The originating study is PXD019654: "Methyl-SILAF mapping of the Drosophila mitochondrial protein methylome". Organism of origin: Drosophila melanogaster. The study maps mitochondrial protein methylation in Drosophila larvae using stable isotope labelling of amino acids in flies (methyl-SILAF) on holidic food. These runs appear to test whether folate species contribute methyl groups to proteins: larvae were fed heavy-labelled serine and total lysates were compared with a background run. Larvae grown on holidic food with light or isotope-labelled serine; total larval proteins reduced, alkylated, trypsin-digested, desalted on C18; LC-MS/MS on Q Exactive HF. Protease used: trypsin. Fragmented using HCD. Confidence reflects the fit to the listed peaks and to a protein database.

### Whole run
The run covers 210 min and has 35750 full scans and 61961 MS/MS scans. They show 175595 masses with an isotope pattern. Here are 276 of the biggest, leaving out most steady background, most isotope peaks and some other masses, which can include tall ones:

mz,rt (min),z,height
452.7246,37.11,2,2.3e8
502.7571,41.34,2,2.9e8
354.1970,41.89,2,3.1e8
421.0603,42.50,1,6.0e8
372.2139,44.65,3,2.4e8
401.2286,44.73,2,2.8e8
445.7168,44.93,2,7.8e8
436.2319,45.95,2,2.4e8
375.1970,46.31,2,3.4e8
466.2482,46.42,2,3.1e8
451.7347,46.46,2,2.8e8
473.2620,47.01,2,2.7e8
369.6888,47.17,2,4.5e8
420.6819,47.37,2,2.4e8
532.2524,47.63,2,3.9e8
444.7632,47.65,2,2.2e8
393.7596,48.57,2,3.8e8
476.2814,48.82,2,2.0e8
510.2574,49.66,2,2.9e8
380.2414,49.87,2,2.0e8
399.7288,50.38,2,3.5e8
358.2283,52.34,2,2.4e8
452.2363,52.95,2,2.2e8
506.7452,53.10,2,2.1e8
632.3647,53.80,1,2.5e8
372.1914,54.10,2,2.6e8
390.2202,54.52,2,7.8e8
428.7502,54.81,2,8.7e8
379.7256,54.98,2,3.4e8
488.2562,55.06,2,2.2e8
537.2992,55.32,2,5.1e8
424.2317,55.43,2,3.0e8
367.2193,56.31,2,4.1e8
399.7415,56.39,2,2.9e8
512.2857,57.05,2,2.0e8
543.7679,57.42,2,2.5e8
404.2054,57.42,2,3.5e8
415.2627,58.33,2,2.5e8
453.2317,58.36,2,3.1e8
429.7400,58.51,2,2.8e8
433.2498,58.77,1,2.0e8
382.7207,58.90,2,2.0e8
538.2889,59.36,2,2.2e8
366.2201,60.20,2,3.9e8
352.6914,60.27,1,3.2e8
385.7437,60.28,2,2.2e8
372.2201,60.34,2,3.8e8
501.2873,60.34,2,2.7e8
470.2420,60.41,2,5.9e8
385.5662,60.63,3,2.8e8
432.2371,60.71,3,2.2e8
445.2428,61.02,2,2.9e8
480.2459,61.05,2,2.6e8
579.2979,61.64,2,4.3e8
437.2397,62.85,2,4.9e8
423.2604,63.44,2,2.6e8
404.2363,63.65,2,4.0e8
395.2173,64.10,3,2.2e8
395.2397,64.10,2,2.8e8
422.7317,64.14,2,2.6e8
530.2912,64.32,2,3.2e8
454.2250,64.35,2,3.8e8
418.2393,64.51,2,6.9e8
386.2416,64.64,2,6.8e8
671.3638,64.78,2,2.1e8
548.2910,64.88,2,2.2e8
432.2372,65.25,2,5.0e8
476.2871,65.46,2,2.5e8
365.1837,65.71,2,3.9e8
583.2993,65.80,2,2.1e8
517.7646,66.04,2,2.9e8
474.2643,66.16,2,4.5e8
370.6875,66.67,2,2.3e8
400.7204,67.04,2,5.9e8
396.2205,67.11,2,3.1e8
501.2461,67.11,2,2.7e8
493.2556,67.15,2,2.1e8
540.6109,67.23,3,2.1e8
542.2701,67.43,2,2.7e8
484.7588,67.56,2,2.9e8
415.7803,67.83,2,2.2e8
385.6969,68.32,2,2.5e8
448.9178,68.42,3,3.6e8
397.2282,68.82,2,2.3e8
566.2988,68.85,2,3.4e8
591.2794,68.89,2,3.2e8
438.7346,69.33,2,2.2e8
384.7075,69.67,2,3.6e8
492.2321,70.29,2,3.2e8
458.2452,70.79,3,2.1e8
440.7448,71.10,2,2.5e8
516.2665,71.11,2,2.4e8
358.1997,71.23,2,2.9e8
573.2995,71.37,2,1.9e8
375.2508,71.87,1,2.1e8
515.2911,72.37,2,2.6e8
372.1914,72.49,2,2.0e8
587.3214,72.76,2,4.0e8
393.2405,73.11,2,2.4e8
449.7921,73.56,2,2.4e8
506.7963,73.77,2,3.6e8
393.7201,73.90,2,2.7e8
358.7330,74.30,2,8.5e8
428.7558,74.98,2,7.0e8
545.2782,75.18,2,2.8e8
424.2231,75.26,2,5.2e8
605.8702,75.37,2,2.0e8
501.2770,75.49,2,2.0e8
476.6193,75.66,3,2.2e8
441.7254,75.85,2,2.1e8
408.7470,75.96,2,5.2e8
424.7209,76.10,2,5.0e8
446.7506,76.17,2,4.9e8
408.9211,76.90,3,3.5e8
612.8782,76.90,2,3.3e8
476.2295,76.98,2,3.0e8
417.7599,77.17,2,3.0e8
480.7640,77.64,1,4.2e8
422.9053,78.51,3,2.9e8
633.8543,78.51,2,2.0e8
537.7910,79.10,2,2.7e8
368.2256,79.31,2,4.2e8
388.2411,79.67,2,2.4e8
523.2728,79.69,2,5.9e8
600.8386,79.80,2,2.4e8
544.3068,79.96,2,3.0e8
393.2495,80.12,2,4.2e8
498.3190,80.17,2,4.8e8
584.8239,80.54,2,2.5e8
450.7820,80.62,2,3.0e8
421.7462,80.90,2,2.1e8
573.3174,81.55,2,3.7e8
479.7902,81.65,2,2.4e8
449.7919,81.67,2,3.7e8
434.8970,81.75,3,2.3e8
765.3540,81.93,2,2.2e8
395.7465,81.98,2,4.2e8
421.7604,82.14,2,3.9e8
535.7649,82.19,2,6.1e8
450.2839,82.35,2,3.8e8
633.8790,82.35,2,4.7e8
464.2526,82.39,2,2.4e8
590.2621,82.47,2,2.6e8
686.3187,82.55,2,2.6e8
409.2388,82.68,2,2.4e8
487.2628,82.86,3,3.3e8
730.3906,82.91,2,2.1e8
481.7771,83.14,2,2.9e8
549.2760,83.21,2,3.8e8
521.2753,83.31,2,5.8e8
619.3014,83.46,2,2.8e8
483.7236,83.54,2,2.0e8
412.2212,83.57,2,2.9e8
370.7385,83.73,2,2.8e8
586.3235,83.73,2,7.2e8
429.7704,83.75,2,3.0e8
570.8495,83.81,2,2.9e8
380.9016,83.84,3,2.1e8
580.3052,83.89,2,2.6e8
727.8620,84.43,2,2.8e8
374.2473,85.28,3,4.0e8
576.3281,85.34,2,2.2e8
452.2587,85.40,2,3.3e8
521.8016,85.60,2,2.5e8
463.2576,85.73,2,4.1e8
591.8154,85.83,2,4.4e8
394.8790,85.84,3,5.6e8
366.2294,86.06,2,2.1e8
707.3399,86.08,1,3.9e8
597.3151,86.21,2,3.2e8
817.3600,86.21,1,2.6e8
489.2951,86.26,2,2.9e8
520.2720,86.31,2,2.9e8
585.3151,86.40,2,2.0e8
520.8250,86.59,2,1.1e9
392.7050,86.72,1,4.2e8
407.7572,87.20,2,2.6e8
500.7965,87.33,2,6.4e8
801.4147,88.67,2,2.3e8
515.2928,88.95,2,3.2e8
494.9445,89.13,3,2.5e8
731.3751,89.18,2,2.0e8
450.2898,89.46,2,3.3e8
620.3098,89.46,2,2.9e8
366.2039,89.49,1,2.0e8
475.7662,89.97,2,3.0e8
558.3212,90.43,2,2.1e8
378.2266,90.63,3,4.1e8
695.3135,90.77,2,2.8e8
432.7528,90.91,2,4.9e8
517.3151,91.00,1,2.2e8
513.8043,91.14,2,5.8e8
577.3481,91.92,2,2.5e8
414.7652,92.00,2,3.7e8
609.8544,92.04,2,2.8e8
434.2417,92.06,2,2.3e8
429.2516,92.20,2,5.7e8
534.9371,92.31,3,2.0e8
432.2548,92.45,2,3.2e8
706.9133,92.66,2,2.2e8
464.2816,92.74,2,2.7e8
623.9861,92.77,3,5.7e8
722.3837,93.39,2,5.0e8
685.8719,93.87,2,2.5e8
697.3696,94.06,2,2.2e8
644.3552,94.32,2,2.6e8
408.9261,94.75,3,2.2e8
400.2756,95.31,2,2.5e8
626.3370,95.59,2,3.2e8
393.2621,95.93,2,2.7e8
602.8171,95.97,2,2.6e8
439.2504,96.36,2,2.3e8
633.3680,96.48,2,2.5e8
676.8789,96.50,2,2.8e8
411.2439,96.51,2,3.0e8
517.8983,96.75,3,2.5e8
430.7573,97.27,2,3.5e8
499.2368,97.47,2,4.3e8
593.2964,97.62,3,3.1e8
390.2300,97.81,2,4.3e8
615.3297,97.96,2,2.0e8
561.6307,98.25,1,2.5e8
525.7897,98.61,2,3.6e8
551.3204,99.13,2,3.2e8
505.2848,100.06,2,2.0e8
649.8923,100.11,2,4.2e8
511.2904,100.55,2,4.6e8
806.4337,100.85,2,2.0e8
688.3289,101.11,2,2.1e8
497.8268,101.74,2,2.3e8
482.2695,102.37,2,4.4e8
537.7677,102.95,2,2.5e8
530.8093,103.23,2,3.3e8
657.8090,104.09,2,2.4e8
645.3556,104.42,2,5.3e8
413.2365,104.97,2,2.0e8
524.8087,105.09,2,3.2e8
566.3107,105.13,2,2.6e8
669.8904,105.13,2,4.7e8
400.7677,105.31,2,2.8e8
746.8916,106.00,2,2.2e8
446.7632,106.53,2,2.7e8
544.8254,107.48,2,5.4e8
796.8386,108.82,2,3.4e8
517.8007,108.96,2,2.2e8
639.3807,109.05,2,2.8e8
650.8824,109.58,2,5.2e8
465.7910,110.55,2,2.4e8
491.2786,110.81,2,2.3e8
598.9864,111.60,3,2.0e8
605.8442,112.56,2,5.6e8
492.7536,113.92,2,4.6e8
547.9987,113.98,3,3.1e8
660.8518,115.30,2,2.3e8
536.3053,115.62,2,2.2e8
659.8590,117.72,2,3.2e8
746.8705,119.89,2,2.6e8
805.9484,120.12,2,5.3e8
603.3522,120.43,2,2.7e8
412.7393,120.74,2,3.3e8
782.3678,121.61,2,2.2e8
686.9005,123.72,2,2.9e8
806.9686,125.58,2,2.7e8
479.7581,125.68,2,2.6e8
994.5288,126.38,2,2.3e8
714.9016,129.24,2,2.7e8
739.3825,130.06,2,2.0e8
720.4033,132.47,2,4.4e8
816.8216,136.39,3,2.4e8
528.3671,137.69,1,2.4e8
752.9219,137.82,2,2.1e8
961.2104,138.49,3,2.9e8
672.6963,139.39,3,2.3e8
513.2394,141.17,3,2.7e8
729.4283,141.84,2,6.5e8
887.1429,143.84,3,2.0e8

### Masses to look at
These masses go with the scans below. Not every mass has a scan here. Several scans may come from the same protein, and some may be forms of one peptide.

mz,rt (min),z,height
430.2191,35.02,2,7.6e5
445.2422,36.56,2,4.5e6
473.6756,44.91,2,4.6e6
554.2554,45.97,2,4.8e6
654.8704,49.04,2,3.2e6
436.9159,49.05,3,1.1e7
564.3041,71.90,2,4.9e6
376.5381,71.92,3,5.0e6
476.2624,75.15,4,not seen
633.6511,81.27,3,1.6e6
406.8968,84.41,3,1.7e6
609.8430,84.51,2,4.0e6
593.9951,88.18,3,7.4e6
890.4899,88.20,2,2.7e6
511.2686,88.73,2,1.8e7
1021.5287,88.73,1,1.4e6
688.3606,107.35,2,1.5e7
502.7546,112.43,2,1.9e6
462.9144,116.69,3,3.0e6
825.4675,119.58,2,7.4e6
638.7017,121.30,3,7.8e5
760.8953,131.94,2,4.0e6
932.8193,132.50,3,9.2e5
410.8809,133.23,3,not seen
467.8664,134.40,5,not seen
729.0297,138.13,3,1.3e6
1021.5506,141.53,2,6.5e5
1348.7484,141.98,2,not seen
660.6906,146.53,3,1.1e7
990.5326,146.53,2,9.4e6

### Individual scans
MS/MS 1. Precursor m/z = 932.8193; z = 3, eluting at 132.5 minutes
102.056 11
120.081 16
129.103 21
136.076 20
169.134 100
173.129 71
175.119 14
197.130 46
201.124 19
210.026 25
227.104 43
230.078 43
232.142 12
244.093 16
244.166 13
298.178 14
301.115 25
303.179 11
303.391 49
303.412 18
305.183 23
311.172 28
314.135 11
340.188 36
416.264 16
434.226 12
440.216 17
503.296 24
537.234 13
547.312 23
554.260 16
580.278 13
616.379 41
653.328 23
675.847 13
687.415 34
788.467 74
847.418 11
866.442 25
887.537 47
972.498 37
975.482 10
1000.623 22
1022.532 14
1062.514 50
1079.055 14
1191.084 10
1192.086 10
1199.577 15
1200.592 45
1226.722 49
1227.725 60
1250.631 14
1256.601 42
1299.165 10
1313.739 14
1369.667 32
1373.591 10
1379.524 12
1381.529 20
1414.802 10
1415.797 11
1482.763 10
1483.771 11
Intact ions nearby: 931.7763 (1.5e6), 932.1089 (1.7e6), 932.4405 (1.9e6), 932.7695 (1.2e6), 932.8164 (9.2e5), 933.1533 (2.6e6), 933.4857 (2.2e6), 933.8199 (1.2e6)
Marked peaks:
ion	m/z
a2+	173.13
y10+	1062.51
y22++	1200.59
y12+	1256.60
y18++	972.50
y13+	1369.67
int(PVN)	311.17
int(AND)	301.12
y3+	305.18
int(PVNENV)	653.33
y5+	547.31
y1-H2O+	129.10
b2+	201.12
int(PVNE)	440.22
int(PVNEN)	554.26
imm(F)	120.08
y11+	1199.58
b3+	298.18
y20++	1079.06
y4+	434.23
y8+	847.42
y14+ isotope	1483.77
imm(E)	102.06
y14+	1482.76
y9+	975.48
y22-NH3++	1192.09
Proposed sequence: SLPVNENVFNSLILGHSQANDLESAK
Est. probability: 99%
Could also be: n/a
Protein: Leucine-rich PPR motif-containing protein, mitochondrial (bsf, Q9VJ86)

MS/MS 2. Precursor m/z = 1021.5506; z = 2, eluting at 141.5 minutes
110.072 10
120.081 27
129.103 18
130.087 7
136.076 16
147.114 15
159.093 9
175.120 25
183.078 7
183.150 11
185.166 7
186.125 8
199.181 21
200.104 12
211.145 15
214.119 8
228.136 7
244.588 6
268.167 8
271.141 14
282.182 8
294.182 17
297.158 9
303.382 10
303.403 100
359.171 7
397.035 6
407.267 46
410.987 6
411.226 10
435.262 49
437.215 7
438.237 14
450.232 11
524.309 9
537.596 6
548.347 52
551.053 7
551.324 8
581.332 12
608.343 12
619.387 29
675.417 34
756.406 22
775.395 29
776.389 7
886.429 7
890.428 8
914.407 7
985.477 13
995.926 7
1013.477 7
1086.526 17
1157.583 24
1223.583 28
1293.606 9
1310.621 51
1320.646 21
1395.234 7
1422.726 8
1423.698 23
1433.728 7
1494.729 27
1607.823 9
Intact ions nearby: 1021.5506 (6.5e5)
Marked peaks:
ion	m/z
b5+	548.35
y11+	1310.62
b4+	435.26
a4+	407.27
b6+	619.39
y10+	1223.58
imm(F)	120.08
y13+	1494.73
y1+	175.12
y12+	1423.70
y6+	756.41
y9+	1086.53
a3+	294.18
imm(Y)	136.08
int(PL)	211.15
y8+	985.48
int(PL-CO)	183.15
imm(H)	110.07
b15+	1607.82
Proposed sequence: [Gln->pyro-Glu]-QPLILALSHTNDYASFIR
Est. probability: 90%
Could also be: n/a
Protein: Leucine-rich PPR motif-containing protein, mitochondrial (bsf, Q9VJ86)

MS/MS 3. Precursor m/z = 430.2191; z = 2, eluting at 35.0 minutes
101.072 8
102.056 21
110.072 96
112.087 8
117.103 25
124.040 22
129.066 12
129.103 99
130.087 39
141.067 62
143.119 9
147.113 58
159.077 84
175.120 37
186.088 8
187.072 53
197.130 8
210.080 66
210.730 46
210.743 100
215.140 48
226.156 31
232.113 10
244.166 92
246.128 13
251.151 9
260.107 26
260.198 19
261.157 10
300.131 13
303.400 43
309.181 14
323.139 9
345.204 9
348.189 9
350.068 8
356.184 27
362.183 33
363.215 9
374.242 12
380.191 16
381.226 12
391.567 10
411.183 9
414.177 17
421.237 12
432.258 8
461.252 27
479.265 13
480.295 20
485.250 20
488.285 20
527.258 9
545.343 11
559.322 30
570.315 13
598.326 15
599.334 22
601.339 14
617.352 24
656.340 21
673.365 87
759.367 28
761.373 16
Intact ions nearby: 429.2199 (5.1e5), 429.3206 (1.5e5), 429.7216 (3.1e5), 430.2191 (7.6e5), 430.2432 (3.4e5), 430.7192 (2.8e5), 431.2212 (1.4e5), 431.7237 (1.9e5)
Marked peaks:
ion	m/z
y1-H2O+	129.10
y6+	673.37
a2+	159.08
y1+	147.11
b2+	187.07
y1-NH3+	130.09
y5+	559.32
imm(E)	102.06
y6-NH3+	656.34
y4+	488.29
y2+	260.20
int(NANN)	414.18
int(NAN)	300.13
y3+	374.24
Proposed sequence: GENANNIK
Est. probability: 99%
Could also be: n/a
Protein: Leucine-rich PPR motif-containing protein, mitochondrial (bsf, Q9VJ86)
Apparently also in the isolation window: EIHVHPK/2 at m/z 430.24, with y2+ 244.17, y3+ 381.23, b4+ 479.27, y4+ 480.30, y5+ 617.35

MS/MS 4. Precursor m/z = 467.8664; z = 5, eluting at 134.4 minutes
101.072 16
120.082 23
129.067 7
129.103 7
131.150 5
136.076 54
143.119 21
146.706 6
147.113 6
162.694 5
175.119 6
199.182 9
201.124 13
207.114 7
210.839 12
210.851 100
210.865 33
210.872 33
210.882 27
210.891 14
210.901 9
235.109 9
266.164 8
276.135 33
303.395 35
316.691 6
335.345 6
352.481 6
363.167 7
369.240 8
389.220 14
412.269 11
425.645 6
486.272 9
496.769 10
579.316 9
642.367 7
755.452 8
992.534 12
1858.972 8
Marked peaks:
ion	m/z
imm(Y)	136.08
b2+	276.14
imm(F)	120.08
imm(Q)	101.07
b3+	389.22
y8+	992.53
y3+	412.27
y8++	496.77
b4+	486.27
b7+	755.45
int(YAQ)	363.17
y1-H2O+	129.10
b6+	642.37
y1+	147.11
Proposed sequence: FQIPVGIYAQLIDLNTHHKK
Est. probability: 90%
Could also be: n/a
Protein: Leucine-rich PPR motif-containing protein, mitochondrial (bsf, Q9VJ86)

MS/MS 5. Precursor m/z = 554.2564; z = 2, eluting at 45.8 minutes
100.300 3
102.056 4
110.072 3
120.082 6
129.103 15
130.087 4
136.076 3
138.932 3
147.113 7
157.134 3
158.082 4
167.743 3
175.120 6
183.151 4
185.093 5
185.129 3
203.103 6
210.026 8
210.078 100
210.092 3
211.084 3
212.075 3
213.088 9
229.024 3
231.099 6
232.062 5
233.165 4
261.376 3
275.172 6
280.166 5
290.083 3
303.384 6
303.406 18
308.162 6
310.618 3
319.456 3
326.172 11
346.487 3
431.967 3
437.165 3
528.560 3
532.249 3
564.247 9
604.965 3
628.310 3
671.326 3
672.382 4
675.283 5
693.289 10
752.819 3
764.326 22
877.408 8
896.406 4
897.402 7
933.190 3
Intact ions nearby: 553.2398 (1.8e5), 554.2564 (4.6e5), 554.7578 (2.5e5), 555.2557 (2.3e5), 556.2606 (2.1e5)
Marked peaks:
ion	m/z
y6+	764.33
y1-H2O+	129.10
b3-H2O+	326.17
y5+	693.29
b2-H2O+	213.09
y4+	564.25
y7+	877.41
y1+	147.11
y2+	275.17
a2+	203.10
b2+	231.10
y5-H2O+	675.28
a1+	102.06
y1-NH3+	130.09
Proposed sequence: ETLAEC[Carbamidomethyl]EQK
Est. probability: 99%
Could also be: n/a
Protein: Leucine-rich PPR motif-containing protein, mitochondrial (bsf, Q9VJ86)

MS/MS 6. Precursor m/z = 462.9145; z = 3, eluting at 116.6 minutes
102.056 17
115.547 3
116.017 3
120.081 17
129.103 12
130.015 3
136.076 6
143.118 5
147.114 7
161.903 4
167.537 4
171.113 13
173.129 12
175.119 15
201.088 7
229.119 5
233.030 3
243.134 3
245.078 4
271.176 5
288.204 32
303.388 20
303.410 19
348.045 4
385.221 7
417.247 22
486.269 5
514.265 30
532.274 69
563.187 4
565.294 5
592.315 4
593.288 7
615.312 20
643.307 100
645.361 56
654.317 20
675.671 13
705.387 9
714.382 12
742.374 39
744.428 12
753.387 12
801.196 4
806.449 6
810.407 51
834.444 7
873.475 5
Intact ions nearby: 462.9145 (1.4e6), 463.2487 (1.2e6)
Marked peaks:
ion	m/z
b5+	643.31
y4+	532.27
y5+	645.36
b6+	742.37
y2+	288.20
b4+	514.27
y3+	417.25
a5+	615.31
imm(E)	102.06
y1+	175.12
y6+	744.43
a6+	714.38
b3+	385.22
int(DL)	229.12
y7+	873.48
a4+	486.27
y2-NH3+	271.18
int(DE)	245.08
int(LE)	243.13
Proposed sequence: RDLEEVLDEIR
Est. probability: 99%
Could also be: n/a
Protein: Leucine-rich PPR motif-containing protein, mitochondrial (bsf, Q9VJ86)

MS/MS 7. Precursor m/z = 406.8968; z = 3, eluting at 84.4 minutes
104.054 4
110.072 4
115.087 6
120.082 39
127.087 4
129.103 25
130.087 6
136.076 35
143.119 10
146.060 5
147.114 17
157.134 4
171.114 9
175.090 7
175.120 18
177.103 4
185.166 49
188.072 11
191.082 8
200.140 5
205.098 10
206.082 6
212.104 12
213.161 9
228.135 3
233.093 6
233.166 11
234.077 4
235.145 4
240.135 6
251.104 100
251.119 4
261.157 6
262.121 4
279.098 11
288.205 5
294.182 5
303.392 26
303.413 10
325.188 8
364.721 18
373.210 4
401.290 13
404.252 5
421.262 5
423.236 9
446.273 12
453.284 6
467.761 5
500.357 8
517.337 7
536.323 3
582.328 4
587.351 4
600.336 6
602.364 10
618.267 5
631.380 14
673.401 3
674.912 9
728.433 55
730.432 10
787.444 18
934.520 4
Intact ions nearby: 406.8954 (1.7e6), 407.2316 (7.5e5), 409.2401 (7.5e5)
Marked peaks:
ion	m/z
a2+	251.10
y6+	728.43
imm(Y)	136.08
y1-H2O+	129.10
y6++	364.72
y1+	147.11
y5+	631.38
b2+	279.10
int(IPN)	325.19
y4+	517.34
y1-NH3+	130.09
int(PNLK)	453.28
y3+	404.25
y7++	421.26
int(PNLKE)	582.33
Proposed sequence: DYVIPNLKEK
Est. probability: 99%
Could also be: n/a
Protein: Leucine-rich PPR motif-containing protein, mitochondrial (bsf, Q9VJ86)

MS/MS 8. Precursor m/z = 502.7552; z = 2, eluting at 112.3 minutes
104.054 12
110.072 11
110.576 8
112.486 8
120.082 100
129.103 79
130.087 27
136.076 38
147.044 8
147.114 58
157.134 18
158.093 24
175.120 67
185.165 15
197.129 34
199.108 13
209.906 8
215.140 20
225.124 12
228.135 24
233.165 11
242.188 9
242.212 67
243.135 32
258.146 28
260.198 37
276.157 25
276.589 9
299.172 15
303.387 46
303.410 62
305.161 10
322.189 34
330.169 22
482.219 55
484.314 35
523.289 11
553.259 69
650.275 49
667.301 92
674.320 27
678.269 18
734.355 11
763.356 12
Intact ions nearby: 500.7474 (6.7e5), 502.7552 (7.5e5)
Marked peaks:
ion	m/z
imm(F)	120.08
y5+	667.30
y4+	553.26
y1+	175.12
y3+	482.22
y5-NH3+	650.28
y2+	322.19
a2+	197.13
y1-NH3+	158.09
int(LN)	228.14
int(LNA)	299.17
y6-NH3+	763.36
b2+	225.12
b5+	523.29
y2-NH3+	305.16
Proposed sequence: [Gln->pyro-Glu]-QLLNAC[Carbamidomethyl]FR
Est. probability: 99%
Could also be: n/a
Protein: Leucine-rich PPR motif-containing protein, mitochondrial (bsf, Q9VJ86)

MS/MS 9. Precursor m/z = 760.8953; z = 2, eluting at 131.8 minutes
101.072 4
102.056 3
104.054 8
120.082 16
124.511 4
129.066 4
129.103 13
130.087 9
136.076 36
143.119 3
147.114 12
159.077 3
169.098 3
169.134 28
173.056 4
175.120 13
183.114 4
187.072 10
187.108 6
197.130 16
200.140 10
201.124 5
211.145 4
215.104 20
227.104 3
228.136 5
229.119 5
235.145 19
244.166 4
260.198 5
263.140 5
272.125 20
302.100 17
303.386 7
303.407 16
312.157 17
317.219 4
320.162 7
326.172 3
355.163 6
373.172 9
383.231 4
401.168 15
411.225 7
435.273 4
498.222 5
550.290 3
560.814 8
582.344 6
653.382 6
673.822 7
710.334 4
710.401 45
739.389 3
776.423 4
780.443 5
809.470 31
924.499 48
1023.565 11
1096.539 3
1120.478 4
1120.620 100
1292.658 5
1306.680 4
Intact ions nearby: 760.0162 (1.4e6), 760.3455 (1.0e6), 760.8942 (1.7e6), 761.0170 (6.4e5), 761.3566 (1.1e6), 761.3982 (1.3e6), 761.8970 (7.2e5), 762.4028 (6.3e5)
Marked peaks:
ion	m/z
y10+	1120.62
y8+	924.50
y6+	710.40
y7+	809.47
int(PV-CO)	169.13
b2+	215.10
b3+	272.13
int(N[Deamidated]GE)	302.10
int(PVD)	312.16
int(PV)	197.13
imm(F)	120.08
b4+	401.17
y1+	175.12
y9+	1023.57
int(GE)	187.07
a4+	373.17
y10++	560.81
int(PVDV)	411.23
a2+	187.11
y5+	653.38
y4+	582.34
int(VGA)	228.14
b5+	498.22
y12+	1306.68
y3+	435.27
int(N[Deamidated]G)	173.06
int(GA-CO)	101.07
int(GA)	129.07
int(EP)	227.10
imm(E)	102.06
int(EPV)	326.17
int(GE-CO)	159.08
Proposed sequence: VN[Deamidated]GEPVDVGAFFIR
Est. probability: 98%
Could also be: n/a
Protein: Leucine-rich PPR motif-containing protein, mitochondrial (bsf, Q9VJ86)

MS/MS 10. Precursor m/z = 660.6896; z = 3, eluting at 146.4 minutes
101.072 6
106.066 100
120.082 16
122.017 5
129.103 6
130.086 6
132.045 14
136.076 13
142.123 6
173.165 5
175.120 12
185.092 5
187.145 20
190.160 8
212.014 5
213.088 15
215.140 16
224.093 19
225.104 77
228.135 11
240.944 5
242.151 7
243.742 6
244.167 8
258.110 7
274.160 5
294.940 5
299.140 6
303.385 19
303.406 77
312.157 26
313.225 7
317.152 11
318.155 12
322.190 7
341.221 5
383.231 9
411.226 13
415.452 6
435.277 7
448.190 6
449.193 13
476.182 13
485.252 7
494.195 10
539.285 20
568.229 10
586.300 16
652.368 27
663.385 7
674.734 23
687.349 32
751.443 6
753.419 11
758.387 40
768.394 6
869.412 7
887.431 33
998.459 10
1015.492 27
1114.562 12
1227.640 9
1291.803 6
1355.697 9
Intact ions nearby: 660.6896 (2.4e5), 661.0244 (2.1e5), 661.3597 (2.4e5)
Marked peaks:
ion	m/z
y6+	758.39
y7+	887.43
y5+	687.35
y8+	1015.49
int(PDV)	312.16
int(PDVVGA)	539.29
a2+	187.15
y4+	586.30
b2+	215.14
imm(F)	120.08
int(PDVV)	411.23
imm(Y)	136.08
y9+	1114.56
y1+	175.12
int(VGA)	228.14
b8+	753.42
y8-NH3+	998.46
y10+	1227.64
y12+	1355.70
y7-H2O+	869.41
y3+	485.25
int(GAI)	242.15
y2+	322.19
imm(Q)	101.07
int(IVQ)	341.22
Proposed sequence: ITPDVVGAIVQEATTYFR
Est. probability: 99%
Could also be: n/a
Protein: Leucine-rich PPR motif-containing protein, mitochondrial (bsf, Q9VJ86)

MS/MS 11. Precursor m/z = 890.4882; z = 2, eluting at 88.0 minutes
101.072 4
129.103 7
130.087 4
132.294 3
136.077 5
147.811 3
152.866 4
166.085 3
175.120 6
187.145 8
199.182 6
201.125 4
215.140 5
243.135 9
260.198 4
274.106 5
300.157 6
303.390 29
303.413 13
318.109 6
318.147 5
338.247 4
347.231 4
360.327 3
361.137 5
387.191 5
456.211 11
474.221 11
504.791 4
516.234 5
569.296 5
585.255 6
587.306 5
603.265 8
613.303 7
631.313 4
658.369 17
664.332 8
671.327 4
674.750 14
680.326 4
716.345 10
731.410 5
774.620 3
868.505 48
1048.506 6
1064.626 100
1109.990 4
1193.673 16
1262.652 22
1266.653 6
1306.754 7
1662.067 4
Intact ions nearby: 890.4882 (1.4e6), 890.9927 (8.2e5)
Marked peaks:
ion	m/z
y10+	1064.63
y8+	868.51
y6+	658.37
y11+	1193.67
b5+	474.22
b5-H2O+	456.21
b7+	716.35
int(EL)	243.14
y12+	1306.75
int(GEL)	300.16
y1+	175.12
int(SGE)	274.11
int(EL-CO)	215.14
b6+	587.31
int(SGEL)	387.19
int(SSGE)	361.14
b6-H2O+	569.30
b2+	201.13
Proposed sequence: LSSGELEPVPLPNSGKR
Est. probability: 90%
Could also be: n/a
Protein: Leucine-rich PPR motif-containing protein, mitochondrial (bsf, Q9VJ86)

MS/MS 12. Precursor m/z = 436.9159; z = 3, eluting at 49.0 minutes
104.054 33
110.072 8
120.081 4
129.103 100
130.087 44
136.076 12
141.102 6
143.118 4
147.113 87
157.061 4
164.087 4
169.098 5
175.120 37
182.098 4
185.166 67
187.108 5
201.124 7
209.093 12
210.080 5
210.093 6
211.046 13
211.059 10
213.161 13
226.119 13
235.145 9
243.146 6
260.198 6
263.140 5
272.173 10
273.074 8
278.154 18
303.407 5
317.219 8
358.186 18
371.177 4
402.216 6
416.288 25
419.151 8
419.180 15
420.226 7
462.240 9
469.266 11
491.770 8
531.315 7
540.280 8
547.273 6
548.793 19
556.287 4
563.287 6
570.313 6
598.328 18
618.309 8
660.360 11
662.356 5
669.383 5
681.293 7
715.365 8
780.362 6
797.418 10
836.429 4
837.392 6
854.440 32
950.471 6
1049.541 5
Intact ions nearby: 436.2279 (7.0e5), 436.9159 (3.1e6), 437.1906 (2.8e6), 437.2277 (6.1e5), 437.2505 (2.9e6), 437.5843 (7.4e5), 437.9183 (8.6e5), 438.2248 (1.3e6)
Marked peaks:
ion	m/z
y1-H2O+	129.10
y1+	147.11
a2+	185.17
y1-NH3+	130.09
y8+	854.44
y4+	416.29
y10++	548.79
y11++	598.33
b2+	213.16
y6+	660.36
y7+	797.42
y3+	317.22
y10-NH3++	540.28
y9++	491.77
imm(H)	110.07
y5+	531.32
int(NK)	243.15
y2+	260.20
b10+	1049.54
y8-H2O+	836.43
Proposed sequence: LVNKGHEDVGLK
Est. probability: 99%
Could also be: n/a
Protein: Leucine-rich PPR motif-containing protein, mitochondrial (bsf, Q9VJ86)

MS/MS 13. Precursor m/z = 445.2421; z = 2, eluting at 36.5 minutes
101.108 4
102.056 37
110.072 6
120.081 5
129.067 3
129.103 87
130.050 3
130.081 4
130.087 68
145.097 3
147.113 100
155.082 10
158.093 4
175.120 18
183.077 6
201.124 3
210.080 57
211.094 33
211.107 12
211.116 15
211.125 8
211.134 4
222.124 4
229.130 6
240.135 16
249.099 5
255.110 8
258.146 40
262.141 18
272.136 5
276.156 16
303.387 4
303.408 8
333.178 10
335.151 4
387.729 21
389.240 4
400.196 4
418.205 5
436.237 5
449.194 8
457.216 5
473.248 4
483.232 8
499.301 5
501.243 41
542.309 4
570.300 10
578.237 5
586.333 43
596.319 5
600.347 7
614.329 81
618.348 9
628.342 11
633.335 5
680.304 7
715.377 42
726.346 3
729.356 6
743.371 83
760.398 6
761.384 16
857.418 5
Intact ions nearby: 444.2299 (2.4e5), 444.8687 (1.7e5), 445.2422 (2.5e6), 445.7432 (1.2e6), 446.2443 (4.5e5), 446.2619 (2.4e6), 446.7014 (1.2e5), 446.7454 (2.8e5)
Marked peaks:
ion	m/z
y1+	147.11
y1-H2O+	129.10
b7+	743.37
b6+	614.33
y1-NH3+	130.09
a6+	586.33
a7+	715.38
b5+	501.24
y2-H2O+	258.15
imm(E)	102.06
y7++	387.73
y2+	276.16
y6+	618.35
b2-NH3+	255.11
b5-H2O+	483.23
b2+	272.14
precursor-H2O++	436.24
b6-H2O+	596.32
a5+	473.25
b4+	400.20
y3+	389.24
imm(K)	101.11
b7-NH3+	726.35
int(GA)	129.07
Proposed sequence: DRGATLEK
Est. probability: 90%
Could also be: n/a
Protein: Leucine-rich PPR motif-containing protein, mitochondrial (bsf, Q9VJ86)

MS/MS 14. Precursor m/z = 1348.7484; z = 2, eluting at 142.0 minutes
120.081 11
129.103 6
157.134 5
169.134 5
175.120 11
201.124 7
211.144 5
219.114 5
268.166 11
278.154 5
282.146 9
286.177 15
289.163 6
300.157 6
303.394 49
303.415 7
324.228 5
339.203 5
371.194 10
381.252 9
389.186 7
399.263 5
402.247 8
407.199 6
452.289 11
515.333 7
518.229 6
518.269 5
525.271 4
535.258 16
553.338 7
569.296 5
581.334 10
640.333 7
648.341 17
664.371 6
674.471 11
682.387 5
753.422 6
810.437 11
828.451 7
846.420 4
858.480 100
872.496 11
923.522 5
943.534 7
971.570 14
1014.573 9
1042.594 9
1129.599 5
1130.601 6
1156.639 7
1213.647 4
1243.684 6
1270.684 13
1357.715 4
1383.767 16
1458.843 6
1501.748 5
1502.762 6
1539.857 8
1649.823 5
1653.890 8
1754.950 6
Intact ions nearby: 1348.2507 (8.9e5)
Marked peaks:
ion	m/z
y7+	858.48
y5+	648.34
y4+	535.26
y12+	1383.77
b3+	286.18
y8+	971.57
y11+	1270.68
b9-H2O+	810.44
b3-H2O+	268.17
b5-H2O+	452.29
int(LQE)	371.19
int(PLLQE)	581.33
b4-H2O+	381.25
b11+	1042.59
b16+	1539.86
b17+	1653.89
b6-H2O+	553.34
b9+	828.45
y3-H2O+	389.19
b12+	1156.64
y1-H2O+	129.10
y4-NH3+	518.23
b8-H2O+	753.42
y16+	1754.95
y3+	407.20
b10-H2O+	923.52
b7-H2O+	682.39
int(LPL)	324.23
int(LP)	211.14
y2+	278.15
a2+	157.13
b4+	399.26
b13+	1213.65
Proposed sequence: ALTIATEAGLTNGVINNALPLLQEMK at M+1
Est. probability: 99%
Could also be: n/a
Protein: Leucine-rich PPR motif-containing protein, mitochondrial (bsf, Q9VJ86)

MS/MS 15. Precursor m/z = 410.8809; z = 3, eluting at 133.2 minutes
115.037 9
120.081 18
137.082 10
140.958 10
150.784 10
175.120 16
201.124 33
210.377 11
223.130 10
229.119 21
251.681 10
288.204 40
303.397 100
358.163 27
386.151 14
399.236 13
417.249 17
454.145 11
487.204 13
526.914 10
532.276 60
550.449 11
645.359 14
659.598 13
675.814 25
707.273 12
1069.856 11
Against scan 6, the neutral mass is about 156.10 Da lighter. Recurring here: scan 6's y1+, y2+, y3+, y4+ and y5+. Shifted by that mass: scan 6's b3+ to 229.12 (b2+ here), b4+ to 358.16 (b3+ here), b5+ to 487.20 (b4+ here).
Marked peaks:
ion	m/z
y4+	532.28
y2+	288.20
a2+	201.12
b3+	358.16
b2+	229.12
y3+	417.25
y1+	175.12
y5+	645.36
y3-H2O+	399.24
b4+	487.20
Proposed sequence: DLEEVLDEIR
Est. probability: 99%
Could also be: n/a
Protein: Leucine-rich PPR motif-containing protein, mitochondrial (bsf, Q9VJ86)

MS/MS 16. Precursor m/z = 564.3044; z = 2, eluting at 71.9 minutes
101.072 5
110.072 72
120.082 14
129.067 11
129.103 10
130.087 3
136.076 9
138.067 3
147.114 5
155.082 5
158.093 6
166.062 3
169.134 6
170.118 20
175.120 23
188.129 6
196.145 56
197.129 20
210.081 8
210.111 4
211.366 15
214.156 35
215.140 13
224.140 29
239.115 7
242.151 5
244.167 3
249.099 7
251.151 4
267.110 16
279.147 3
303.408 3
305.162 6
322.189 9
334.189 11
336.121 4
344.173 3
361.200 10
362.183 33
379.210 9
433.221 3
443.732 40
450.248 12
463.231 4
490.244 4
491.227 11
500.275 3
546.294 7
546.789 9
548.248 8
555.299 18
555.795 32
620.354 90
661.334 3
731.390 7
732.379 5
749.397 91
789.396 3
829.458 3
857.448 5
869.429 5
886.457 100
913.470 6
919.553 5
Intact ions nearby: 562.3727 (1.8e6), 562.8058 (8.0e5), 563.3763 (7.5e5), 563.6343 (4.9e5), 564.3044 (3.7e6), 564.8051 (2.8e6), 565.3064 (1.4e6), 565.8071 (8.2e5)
Marked peaks:
ion	m/z
y7+	886.46
y6+	749.40
y5+	620.35
imm(H)	110.07
y7++	443.73
a2+	214.16
b3-NH3+	362.18
precursor-NH3++	555.80
b2-H2O+	224.14
y1+	175.12
precursor-H2O++	555.30
int(HE)	267.11
imm(F)	120.08
y3+	450.25
b4-NH3+	491.23
b3-H2O+	361.20
y2+	322.19
b3+	379.21
b5-NH3+	548.25
y6-H2O+	731.39
int(HE-H2O)	249.10
int(HE-CO)	239.12
y2-NH3+	305.16
y1-NH3+	158.09
y7-NH3+	869.43
a1+	101.07
b2+	242.15
int(IH)	251.15
b4-H2O+	490.24
b7-NH3+	789.40
y3-NH3+	433.22
b6-NH3+	661.33
y8++	500.28
Proposed sequence: QIHEGLQFR
Est. probability: 99%
Could also be: n/a
Protein: Leucine-rich PPR motif-containing protein, mitochondrial (bsf, Q9VJ86)

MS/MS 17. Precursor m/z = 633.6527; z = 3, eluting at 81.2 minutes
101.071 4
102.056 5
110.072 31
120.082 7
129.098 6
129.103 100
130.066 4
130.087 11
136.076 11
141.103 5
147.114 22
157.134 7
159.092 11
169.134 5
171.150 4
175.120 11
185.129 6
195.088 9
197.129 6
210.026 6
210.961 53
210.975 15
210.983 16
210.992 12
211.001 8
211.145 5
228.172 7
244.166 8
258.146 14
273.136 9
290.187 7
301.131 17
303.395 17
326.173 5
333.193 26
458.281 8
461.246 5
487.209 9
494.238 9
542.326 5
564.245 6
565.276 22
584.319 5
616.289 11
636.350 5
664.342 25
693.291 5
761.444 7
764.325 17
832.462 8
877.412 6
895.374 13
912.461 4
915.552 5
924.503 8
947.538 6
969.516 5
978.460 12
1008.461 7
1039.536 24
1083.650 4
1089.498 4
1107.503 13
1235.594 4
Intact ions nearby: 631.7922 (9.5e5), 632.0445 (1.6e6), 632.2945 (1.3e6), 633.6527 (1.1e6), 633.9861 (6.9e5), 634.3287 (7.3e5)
Relative to scan 5, this peptide measures about 791.44 Da heavier. Recurring here: that scan's y1+, y4+, y5+, y6+ and y7+.
Marked peaks:
ion	m/z
y1-H2O+	129.10
imm(H)	110.07
b7+	664.34
b6+	565.28
y1+	147.11
y6+	764.33
y2-NH3+	258.15
y9+	1107.50
y8+	978.46
y1-NH3+	130.09
b5+	494.24
b2+	195.09
y7+	877.41
y4+	564.25
a7+	636.35
imm(E)	102.06
b9++	461.25
y5+	693.29
imm(Q)	101.07
y10+	1235.59
y9-H2O+	1089.50
Proposed sequence: HGDLAAVKETLAEC[Carbamidomethyl]EQK
Est. probability: 99%
Could also be: n/a
Protein: Leucine-rich PPR motif-containing protein, mitochondrial (bsf, Q9VJ86)

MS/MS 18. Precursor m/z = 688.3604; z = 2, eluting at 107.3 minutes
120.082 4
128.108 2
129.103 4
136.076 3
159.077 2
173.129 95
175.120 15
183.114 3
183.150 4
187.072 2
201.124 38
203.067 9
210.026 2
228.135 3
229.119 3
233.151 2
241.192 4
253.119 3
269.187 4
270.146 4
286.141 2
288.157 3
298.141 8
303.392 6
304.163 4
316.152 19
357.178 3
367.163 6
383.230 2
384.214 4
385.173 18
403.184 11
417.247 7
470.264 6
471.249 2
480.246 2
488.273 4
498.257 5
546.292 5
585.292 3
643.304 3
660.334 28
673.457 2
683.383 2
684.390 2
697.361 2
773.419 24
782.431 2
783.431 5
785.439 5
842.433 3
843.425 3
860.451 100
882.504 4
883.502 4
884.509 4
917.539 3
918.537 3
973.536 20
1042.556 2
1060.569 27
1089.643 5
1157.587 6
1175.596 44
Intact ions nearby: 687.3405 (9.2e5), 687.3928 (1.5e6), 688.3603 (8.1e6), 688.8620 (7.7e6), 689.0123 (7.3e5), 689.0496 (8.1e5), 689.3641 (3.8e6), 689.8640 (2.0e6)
Marked peaks:
ion	m/z
y7+	860.45
a2+	173.13
y10+	1175.60
b2+	201.12
y5+	660.33
y9+	1060.57
y6+	773.42
y8+	973.54
b3+	316.15
b4-H2O+	385.17
y1+	175.12
b4+	403.18
int(DS)	203.07
b3-H2O+	298.14
y3+	417.25
int(INEL)	470.26
y10-H2O+	1157.59
y4+	546.29
b5-H2O+	498.26
y2+	304.16
y7-NH3+	843.43
b6-H2O+	585.29
b2-H2O+	183.11
int(LD)	229.12
a3+	288.16
int(IN)	228.14
y5-NH3+	643.30
int(INE)	357.18
y7-H2O+	842.43
y9-H2O+	1042.56
Proposed sequence: SLDSLSINELER
Est. probability: 99%
Could also be: n/a
Protein: Leucine-rich PPR motif-containing protein, mitochondrial (bsf, Q9VJ86)

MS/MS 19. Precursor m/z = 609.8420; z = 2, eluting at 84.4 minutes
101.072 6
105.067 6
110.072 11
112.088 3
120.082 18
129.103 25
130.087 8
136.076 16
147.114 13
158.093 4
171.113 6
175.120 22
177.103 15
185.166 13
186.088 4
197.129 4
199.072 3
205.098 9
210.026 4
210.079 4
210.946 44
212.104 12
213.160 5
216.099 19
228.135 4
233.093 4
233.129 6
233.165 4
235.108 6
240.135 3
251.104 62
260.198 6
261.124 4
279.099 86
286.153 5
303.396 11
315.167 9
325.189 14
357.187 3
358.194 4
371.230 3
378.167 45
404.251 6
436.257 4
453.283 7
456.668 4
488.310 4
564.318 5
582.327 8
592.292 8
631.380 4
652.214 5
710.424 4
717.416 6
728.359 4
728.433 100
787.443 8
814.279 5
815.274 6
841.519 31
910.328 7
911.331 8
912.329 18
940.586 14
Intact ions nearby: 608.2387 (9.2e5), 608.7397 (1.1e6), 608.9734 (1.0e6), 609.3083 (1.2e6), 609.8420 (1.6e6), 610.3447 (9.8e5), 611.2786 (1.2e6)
The same neutral mass as scan 7, at another charge and at about the same time. The peaks in common include that scan's b2+, y1+, y3+, y5+ and y6+.
Marked peaks:
ion	m/z
y6+	728.43
b2+	279.10
a2+	251.10
b3+	378.17
y7+	841.52
y1-H2O+	129.10
imm(Y)	136.08
y8+	940.59
int(IPN)	325.19
y1+	147.11
int(VI-CO)	185.17
int(PN)	212.10
y1-NH3+	130.09
int(PNLKE)	582.33
int(PNLK)	453.28
y3+	404.25
int(VI)	213.16
y6-H2O+	710.42
int(NL)	228.14
y5+	631.38
int(LKE)	371.23
Proposed sequence: DYVIPNLKEK
Est. probability: 99%
Could also be: n/a
Protein: Leucine-rich PPR motif-containing protein, mitochondrial (bsf, Q9VJ86)

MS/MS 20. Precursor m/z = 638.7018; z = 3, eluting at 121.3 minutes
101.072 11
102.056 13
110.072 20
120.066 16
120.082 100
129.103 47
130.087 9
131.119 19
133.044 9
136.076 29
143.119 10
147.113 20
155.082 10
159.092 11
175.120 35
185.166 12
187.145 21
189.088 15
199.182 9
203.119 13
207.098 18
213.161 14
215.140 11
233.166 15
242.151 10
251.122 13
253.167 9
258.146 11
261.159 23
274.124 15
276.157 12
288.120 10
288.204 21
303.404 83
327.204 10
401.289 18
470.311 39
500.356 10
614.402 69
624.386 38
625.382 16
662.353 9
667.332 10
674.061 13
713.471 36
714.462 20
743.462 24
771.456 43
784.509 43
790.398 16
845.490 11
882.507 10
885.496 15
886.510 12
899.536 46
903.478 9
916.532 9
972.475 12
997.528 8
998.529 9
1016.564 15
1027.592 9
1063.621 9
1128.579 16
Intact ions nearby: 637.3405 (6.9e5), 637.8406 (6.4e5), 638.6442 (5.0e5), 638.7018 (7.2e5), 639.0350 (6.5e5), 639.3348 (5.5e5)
Marked peaks:
ion	m/z
imm(F)	120.08
y5+	614.40
y8+	899.54
y7+	784.51
b7+	771.46
b4+	470.31
b6+	624.39
y6+	713.47
y1+	175.12
a7+	743.46
y2+	288.20
y3+	401.29
b10+	1128.58
b8+	885.50
int(VI)	213.16
int(VI-CO)	185.17
imm(Q)	101.07
int(NVI)	327.20
y4+	500.36
y8-NH3+	882.51
int(PG)	155.08
b2-NH3+	253.17
y9+	1027.59
Proposed sequence: LRLSPGFNQDAVNVILR at M+2
Est. probability: 99%
Could also be: n/a
Protein: Leucine-rich PPR motif-containing protein, mitochondrial (bsf, Q9VJ86)

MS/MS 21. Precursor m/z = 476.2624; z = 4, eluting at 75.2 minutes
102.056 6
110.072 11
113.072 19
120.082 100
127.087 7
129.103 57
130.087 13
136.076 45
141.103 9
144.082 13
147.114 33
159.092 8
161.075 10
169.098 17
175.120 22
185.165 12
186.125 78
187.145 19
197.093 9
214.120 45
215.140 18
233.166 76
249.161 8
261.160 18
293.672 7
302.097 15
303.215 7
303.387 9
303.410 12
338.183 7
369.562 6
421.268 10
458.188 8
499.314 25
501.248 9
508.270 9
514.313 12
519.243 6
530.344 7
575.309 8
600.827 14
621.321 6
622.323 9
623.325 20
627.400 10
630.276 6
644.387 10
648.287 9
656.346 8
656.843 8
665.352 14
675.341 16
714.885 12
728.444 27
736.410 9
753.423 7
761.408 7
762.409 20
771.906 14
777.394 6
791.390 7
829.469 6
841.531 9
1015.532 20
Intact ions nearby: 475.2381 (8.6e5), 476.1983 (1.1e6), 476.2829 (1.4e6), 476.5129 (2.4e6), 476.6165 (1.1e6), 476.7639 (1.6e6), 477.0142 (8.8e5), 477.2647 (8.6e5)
Marked peaks:
ion	m/z
imm(F)	120.08
a2+	233.17
y1+	175.12
y9+	1015.53
b2+	261.16
y11++	600.83
y12++	665.35
y14++	771.91
y13++	714.89
y5+	644.39
y9++	508.27
y12-NH3++	656.84
y12-H2O++	656.35
y4+	530.34
y2+	303.22
imm(E)	102.06
y7+	829.47
Proposed sequence: FIVNVEGKGENANNIKR
Est. probability: 99%
Could also be: n/a
Protein: Leucine-rich PPR motif-containing protein, mitochondrial (bsf, Q9VJ86)

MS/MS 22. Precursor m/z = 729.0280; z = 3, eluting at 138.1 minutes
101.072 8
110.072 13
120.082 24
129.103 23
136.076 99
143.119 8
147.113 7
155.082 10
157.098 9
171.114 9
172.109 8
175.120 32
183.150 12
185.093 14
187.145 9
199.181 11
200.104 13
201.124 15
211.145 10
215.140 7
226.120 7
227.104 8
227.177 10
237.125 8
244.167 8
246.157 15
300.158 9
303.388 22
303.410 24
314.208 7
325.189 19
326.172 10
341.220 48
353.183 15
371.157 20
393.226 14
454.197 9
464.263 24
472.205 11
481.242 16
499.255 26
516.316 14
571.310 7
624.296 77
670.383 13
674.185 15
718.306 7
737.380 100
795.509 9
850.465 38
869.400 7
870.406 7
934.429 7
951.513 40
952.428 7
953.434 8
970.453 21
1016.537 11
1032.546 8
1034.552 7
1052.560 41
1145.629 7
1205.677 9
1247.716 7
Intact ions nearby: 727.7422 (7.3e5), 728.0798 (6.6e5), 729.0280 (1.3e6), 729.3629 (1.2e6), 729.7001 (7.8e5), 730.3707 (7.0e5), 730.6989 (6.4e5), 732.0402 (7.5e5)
Marked peaks:
ion	m/z
y6+	737.38
imm(Y)	136.08
y5+	624.30
y9+	1052.56
y8+	951.51
y7+	850.47
y1+	175.12
b5+	499.26
y4+	464.26
imm(F)	120.08
b10+	970.45
int(PSAD)	371.16
b5-H2O+	481.24
y2+	246.16
b4-NH3+	353.18
y3+	393.23
int(PS)	185.09
b2+	200.10
int(PSADT)	472.21
int(LL-CO)	199.18
int(LL)	227.18
int(PS-CO)	157.10
int(GLE)	300.16
int(TL-CO)	187.15
int(GL)	171.11
int(GL-CO)	143.12
a1+	101.07
int(EP)	227.10
b10-NH3+	953.43
a2+	172.11
int(TL)	215.14
y9-H2O+	1034.55
b9+ isotope	870.41
b9+	869.40
Proposed sequence: QAGLEPSADTYTTLLC[Carbamidomethyl]AFAR
Est. probability: 99%
Could also be: n/a
Protein: Leucine-rich PPR motif-containing protein, mitochondrial (bsf, Q9VJ86)

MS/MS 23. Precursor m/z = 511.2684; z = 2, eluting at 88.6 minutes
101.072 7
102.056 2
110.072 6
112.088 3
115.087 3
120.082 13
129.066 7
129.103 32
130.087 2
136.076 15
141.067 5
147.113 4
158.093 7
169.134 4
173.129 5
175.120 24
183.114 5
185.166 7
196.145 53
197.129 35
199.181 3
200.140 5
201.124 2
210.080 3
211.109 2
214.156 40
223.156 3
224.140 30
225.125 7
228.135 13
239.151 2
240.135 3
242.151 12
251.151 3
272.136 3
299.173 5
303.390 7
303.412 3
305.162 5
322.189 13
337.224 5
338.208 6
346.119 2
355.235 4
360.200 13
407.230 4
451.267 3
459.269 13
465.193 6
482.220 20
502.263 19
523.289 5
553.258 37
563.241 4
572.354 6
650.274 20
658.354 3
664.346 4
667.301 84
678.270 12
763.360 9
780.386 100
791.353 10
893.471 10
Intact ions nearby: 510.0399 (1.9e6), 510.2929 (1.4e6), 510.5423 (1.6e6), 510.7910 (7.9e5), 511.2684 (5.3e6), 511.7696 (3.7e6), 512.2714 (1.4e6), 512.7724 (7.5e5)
Relative to scan 8, this peptide measures about 17.03 Da heavier. The peaks in common include that scan's y1+, y2+, y3+, y4+ and y5+. Shifted by that mass: that scan's b2+ to 242.15.
Marked peaks:
ion	m/z
y6+	780.39
y5+	667.30
a2+	214.16
y4+	553.26
b2-H2O+	224.14
y1+	175.12
y5-NH3+	650.27
y3+	482.22
precursor-H2O++	502.26
y2+	322.19
int(LN)	228.14
imm(F)	120.08
b2+	242.15
y7+	893.47
y6-NH3+	763.36
y1-NH3+	158.09
b2-NH3+	225.13
a1+	101.07
y3-NH3+	465.19
b3-NH3+	338.21
int(LN-CO)	200.14
b3-H2O+	337.22
b5-NH3+	523.29
int(LNA)	299.17
y2-NH3+	305.16
b3+	355.24
imm(R-NH3)	112.09
b4-H2O+	451.27
int(NAC[Carbamidomethyl])	346.12
Proposed sequence: QLLNAC[Carbamidomethyl]FR
Est. probability: 99%
Could also be: n/a
Protein: Leucine-rich PPR motif-containing protein, mitochondrial (bsf, Q9VJ86)

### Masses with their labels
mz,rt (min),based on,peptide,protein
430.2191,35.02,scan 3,GENANNIK,bsf
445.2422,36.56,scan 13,DRGATLEK,bsf
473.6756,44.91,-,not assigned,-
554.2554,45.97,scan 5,ETLAEC[Carbamidomethyl]EQK,bsf
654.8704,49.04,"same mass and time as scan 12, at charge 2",LVNKGHEDVGLK,bsf
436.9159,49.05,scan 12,LVNKGHEDVGLK,bsf
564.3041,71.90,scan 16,QIHEGLQFR,bsf
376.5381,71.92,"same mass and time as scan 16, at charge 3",QIHEGLQFR,bsf
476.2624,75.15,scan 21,FIVNVEGKGENANNIKR,bsf
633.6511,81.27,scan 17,HGDLAAVKETLAEC[Carbamidomethyl]EQK,bsf
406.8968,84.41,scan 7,DYVIPNLKEK,bsf
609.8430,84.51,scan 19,DYVIPNLKEK,bsf
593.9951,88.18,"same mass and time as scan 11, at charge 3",LSSGELEPVPLPNSGKR,bsf
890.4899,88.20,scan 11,LSSGELEPVPLPNSGKR,bsf
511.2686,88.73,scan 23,QLLNAC[Carbamidomethyl]FR,bsf
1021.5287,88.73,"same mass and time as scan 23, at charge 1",QLLNAC[Carbamidomethyl]FR,bsf
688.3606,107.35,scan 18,SLDSLSINELER,bsf
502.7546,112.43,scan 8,[Gln->pyro-Glu]-QLLNAC[Carbamidomethyl]FR,bsf
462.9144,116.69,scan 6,RDLEEVLDEIR,bsf
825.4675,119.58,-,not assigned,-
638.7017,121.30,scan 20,LRLSPGFNQDAVNVILR at M+2,bsf
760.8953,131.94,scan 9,VN[Deamidated]GEPVDVGAFFIR,bsf
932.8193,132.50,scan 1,SLPVNENVFNSLILGHSQANDLESAK,bsf
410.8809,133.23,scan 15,DLEEVLDEIR,bsf
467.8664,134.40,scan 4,FQIPVGIYAQLIDLNTHHKK,bsf
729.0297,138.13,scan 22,QAGLEPSADTYTTLLC[Carbamidomethyl]AFAR,bsf
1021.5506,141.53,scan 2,[Gln->pyro-Glu]-QPLILALSHTNDYASFIR,bsf
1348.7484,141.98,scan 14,ALTIATEAGLTNGVINNALPLLQEMK at M+1,bsf
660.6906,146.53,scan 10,ITPDVVGAIVQEATTYFR,bsf
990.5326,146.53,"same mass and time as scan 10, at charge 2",ITPDVVGAIVQEATTYFR,bsf

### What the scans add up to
- Scans 1, 2, 3, 4, 5, 6, 7, 8, 9, 10, 11, 12, 13, 14, 15, 16, 17, 18, 19, 20, 21, 22 and 23: 21 peptides of Leucine-rich PPR motif-containing protein, mitochondrial (bsf, Q9VJ86). These scans cover residues 81-91, 205-230, 238-274, 306-334, 345-358, 386-411, 456-465, 519-536, 540-548, 569-586, 588-595, 634-687 and 706-725 of its 1412 residues.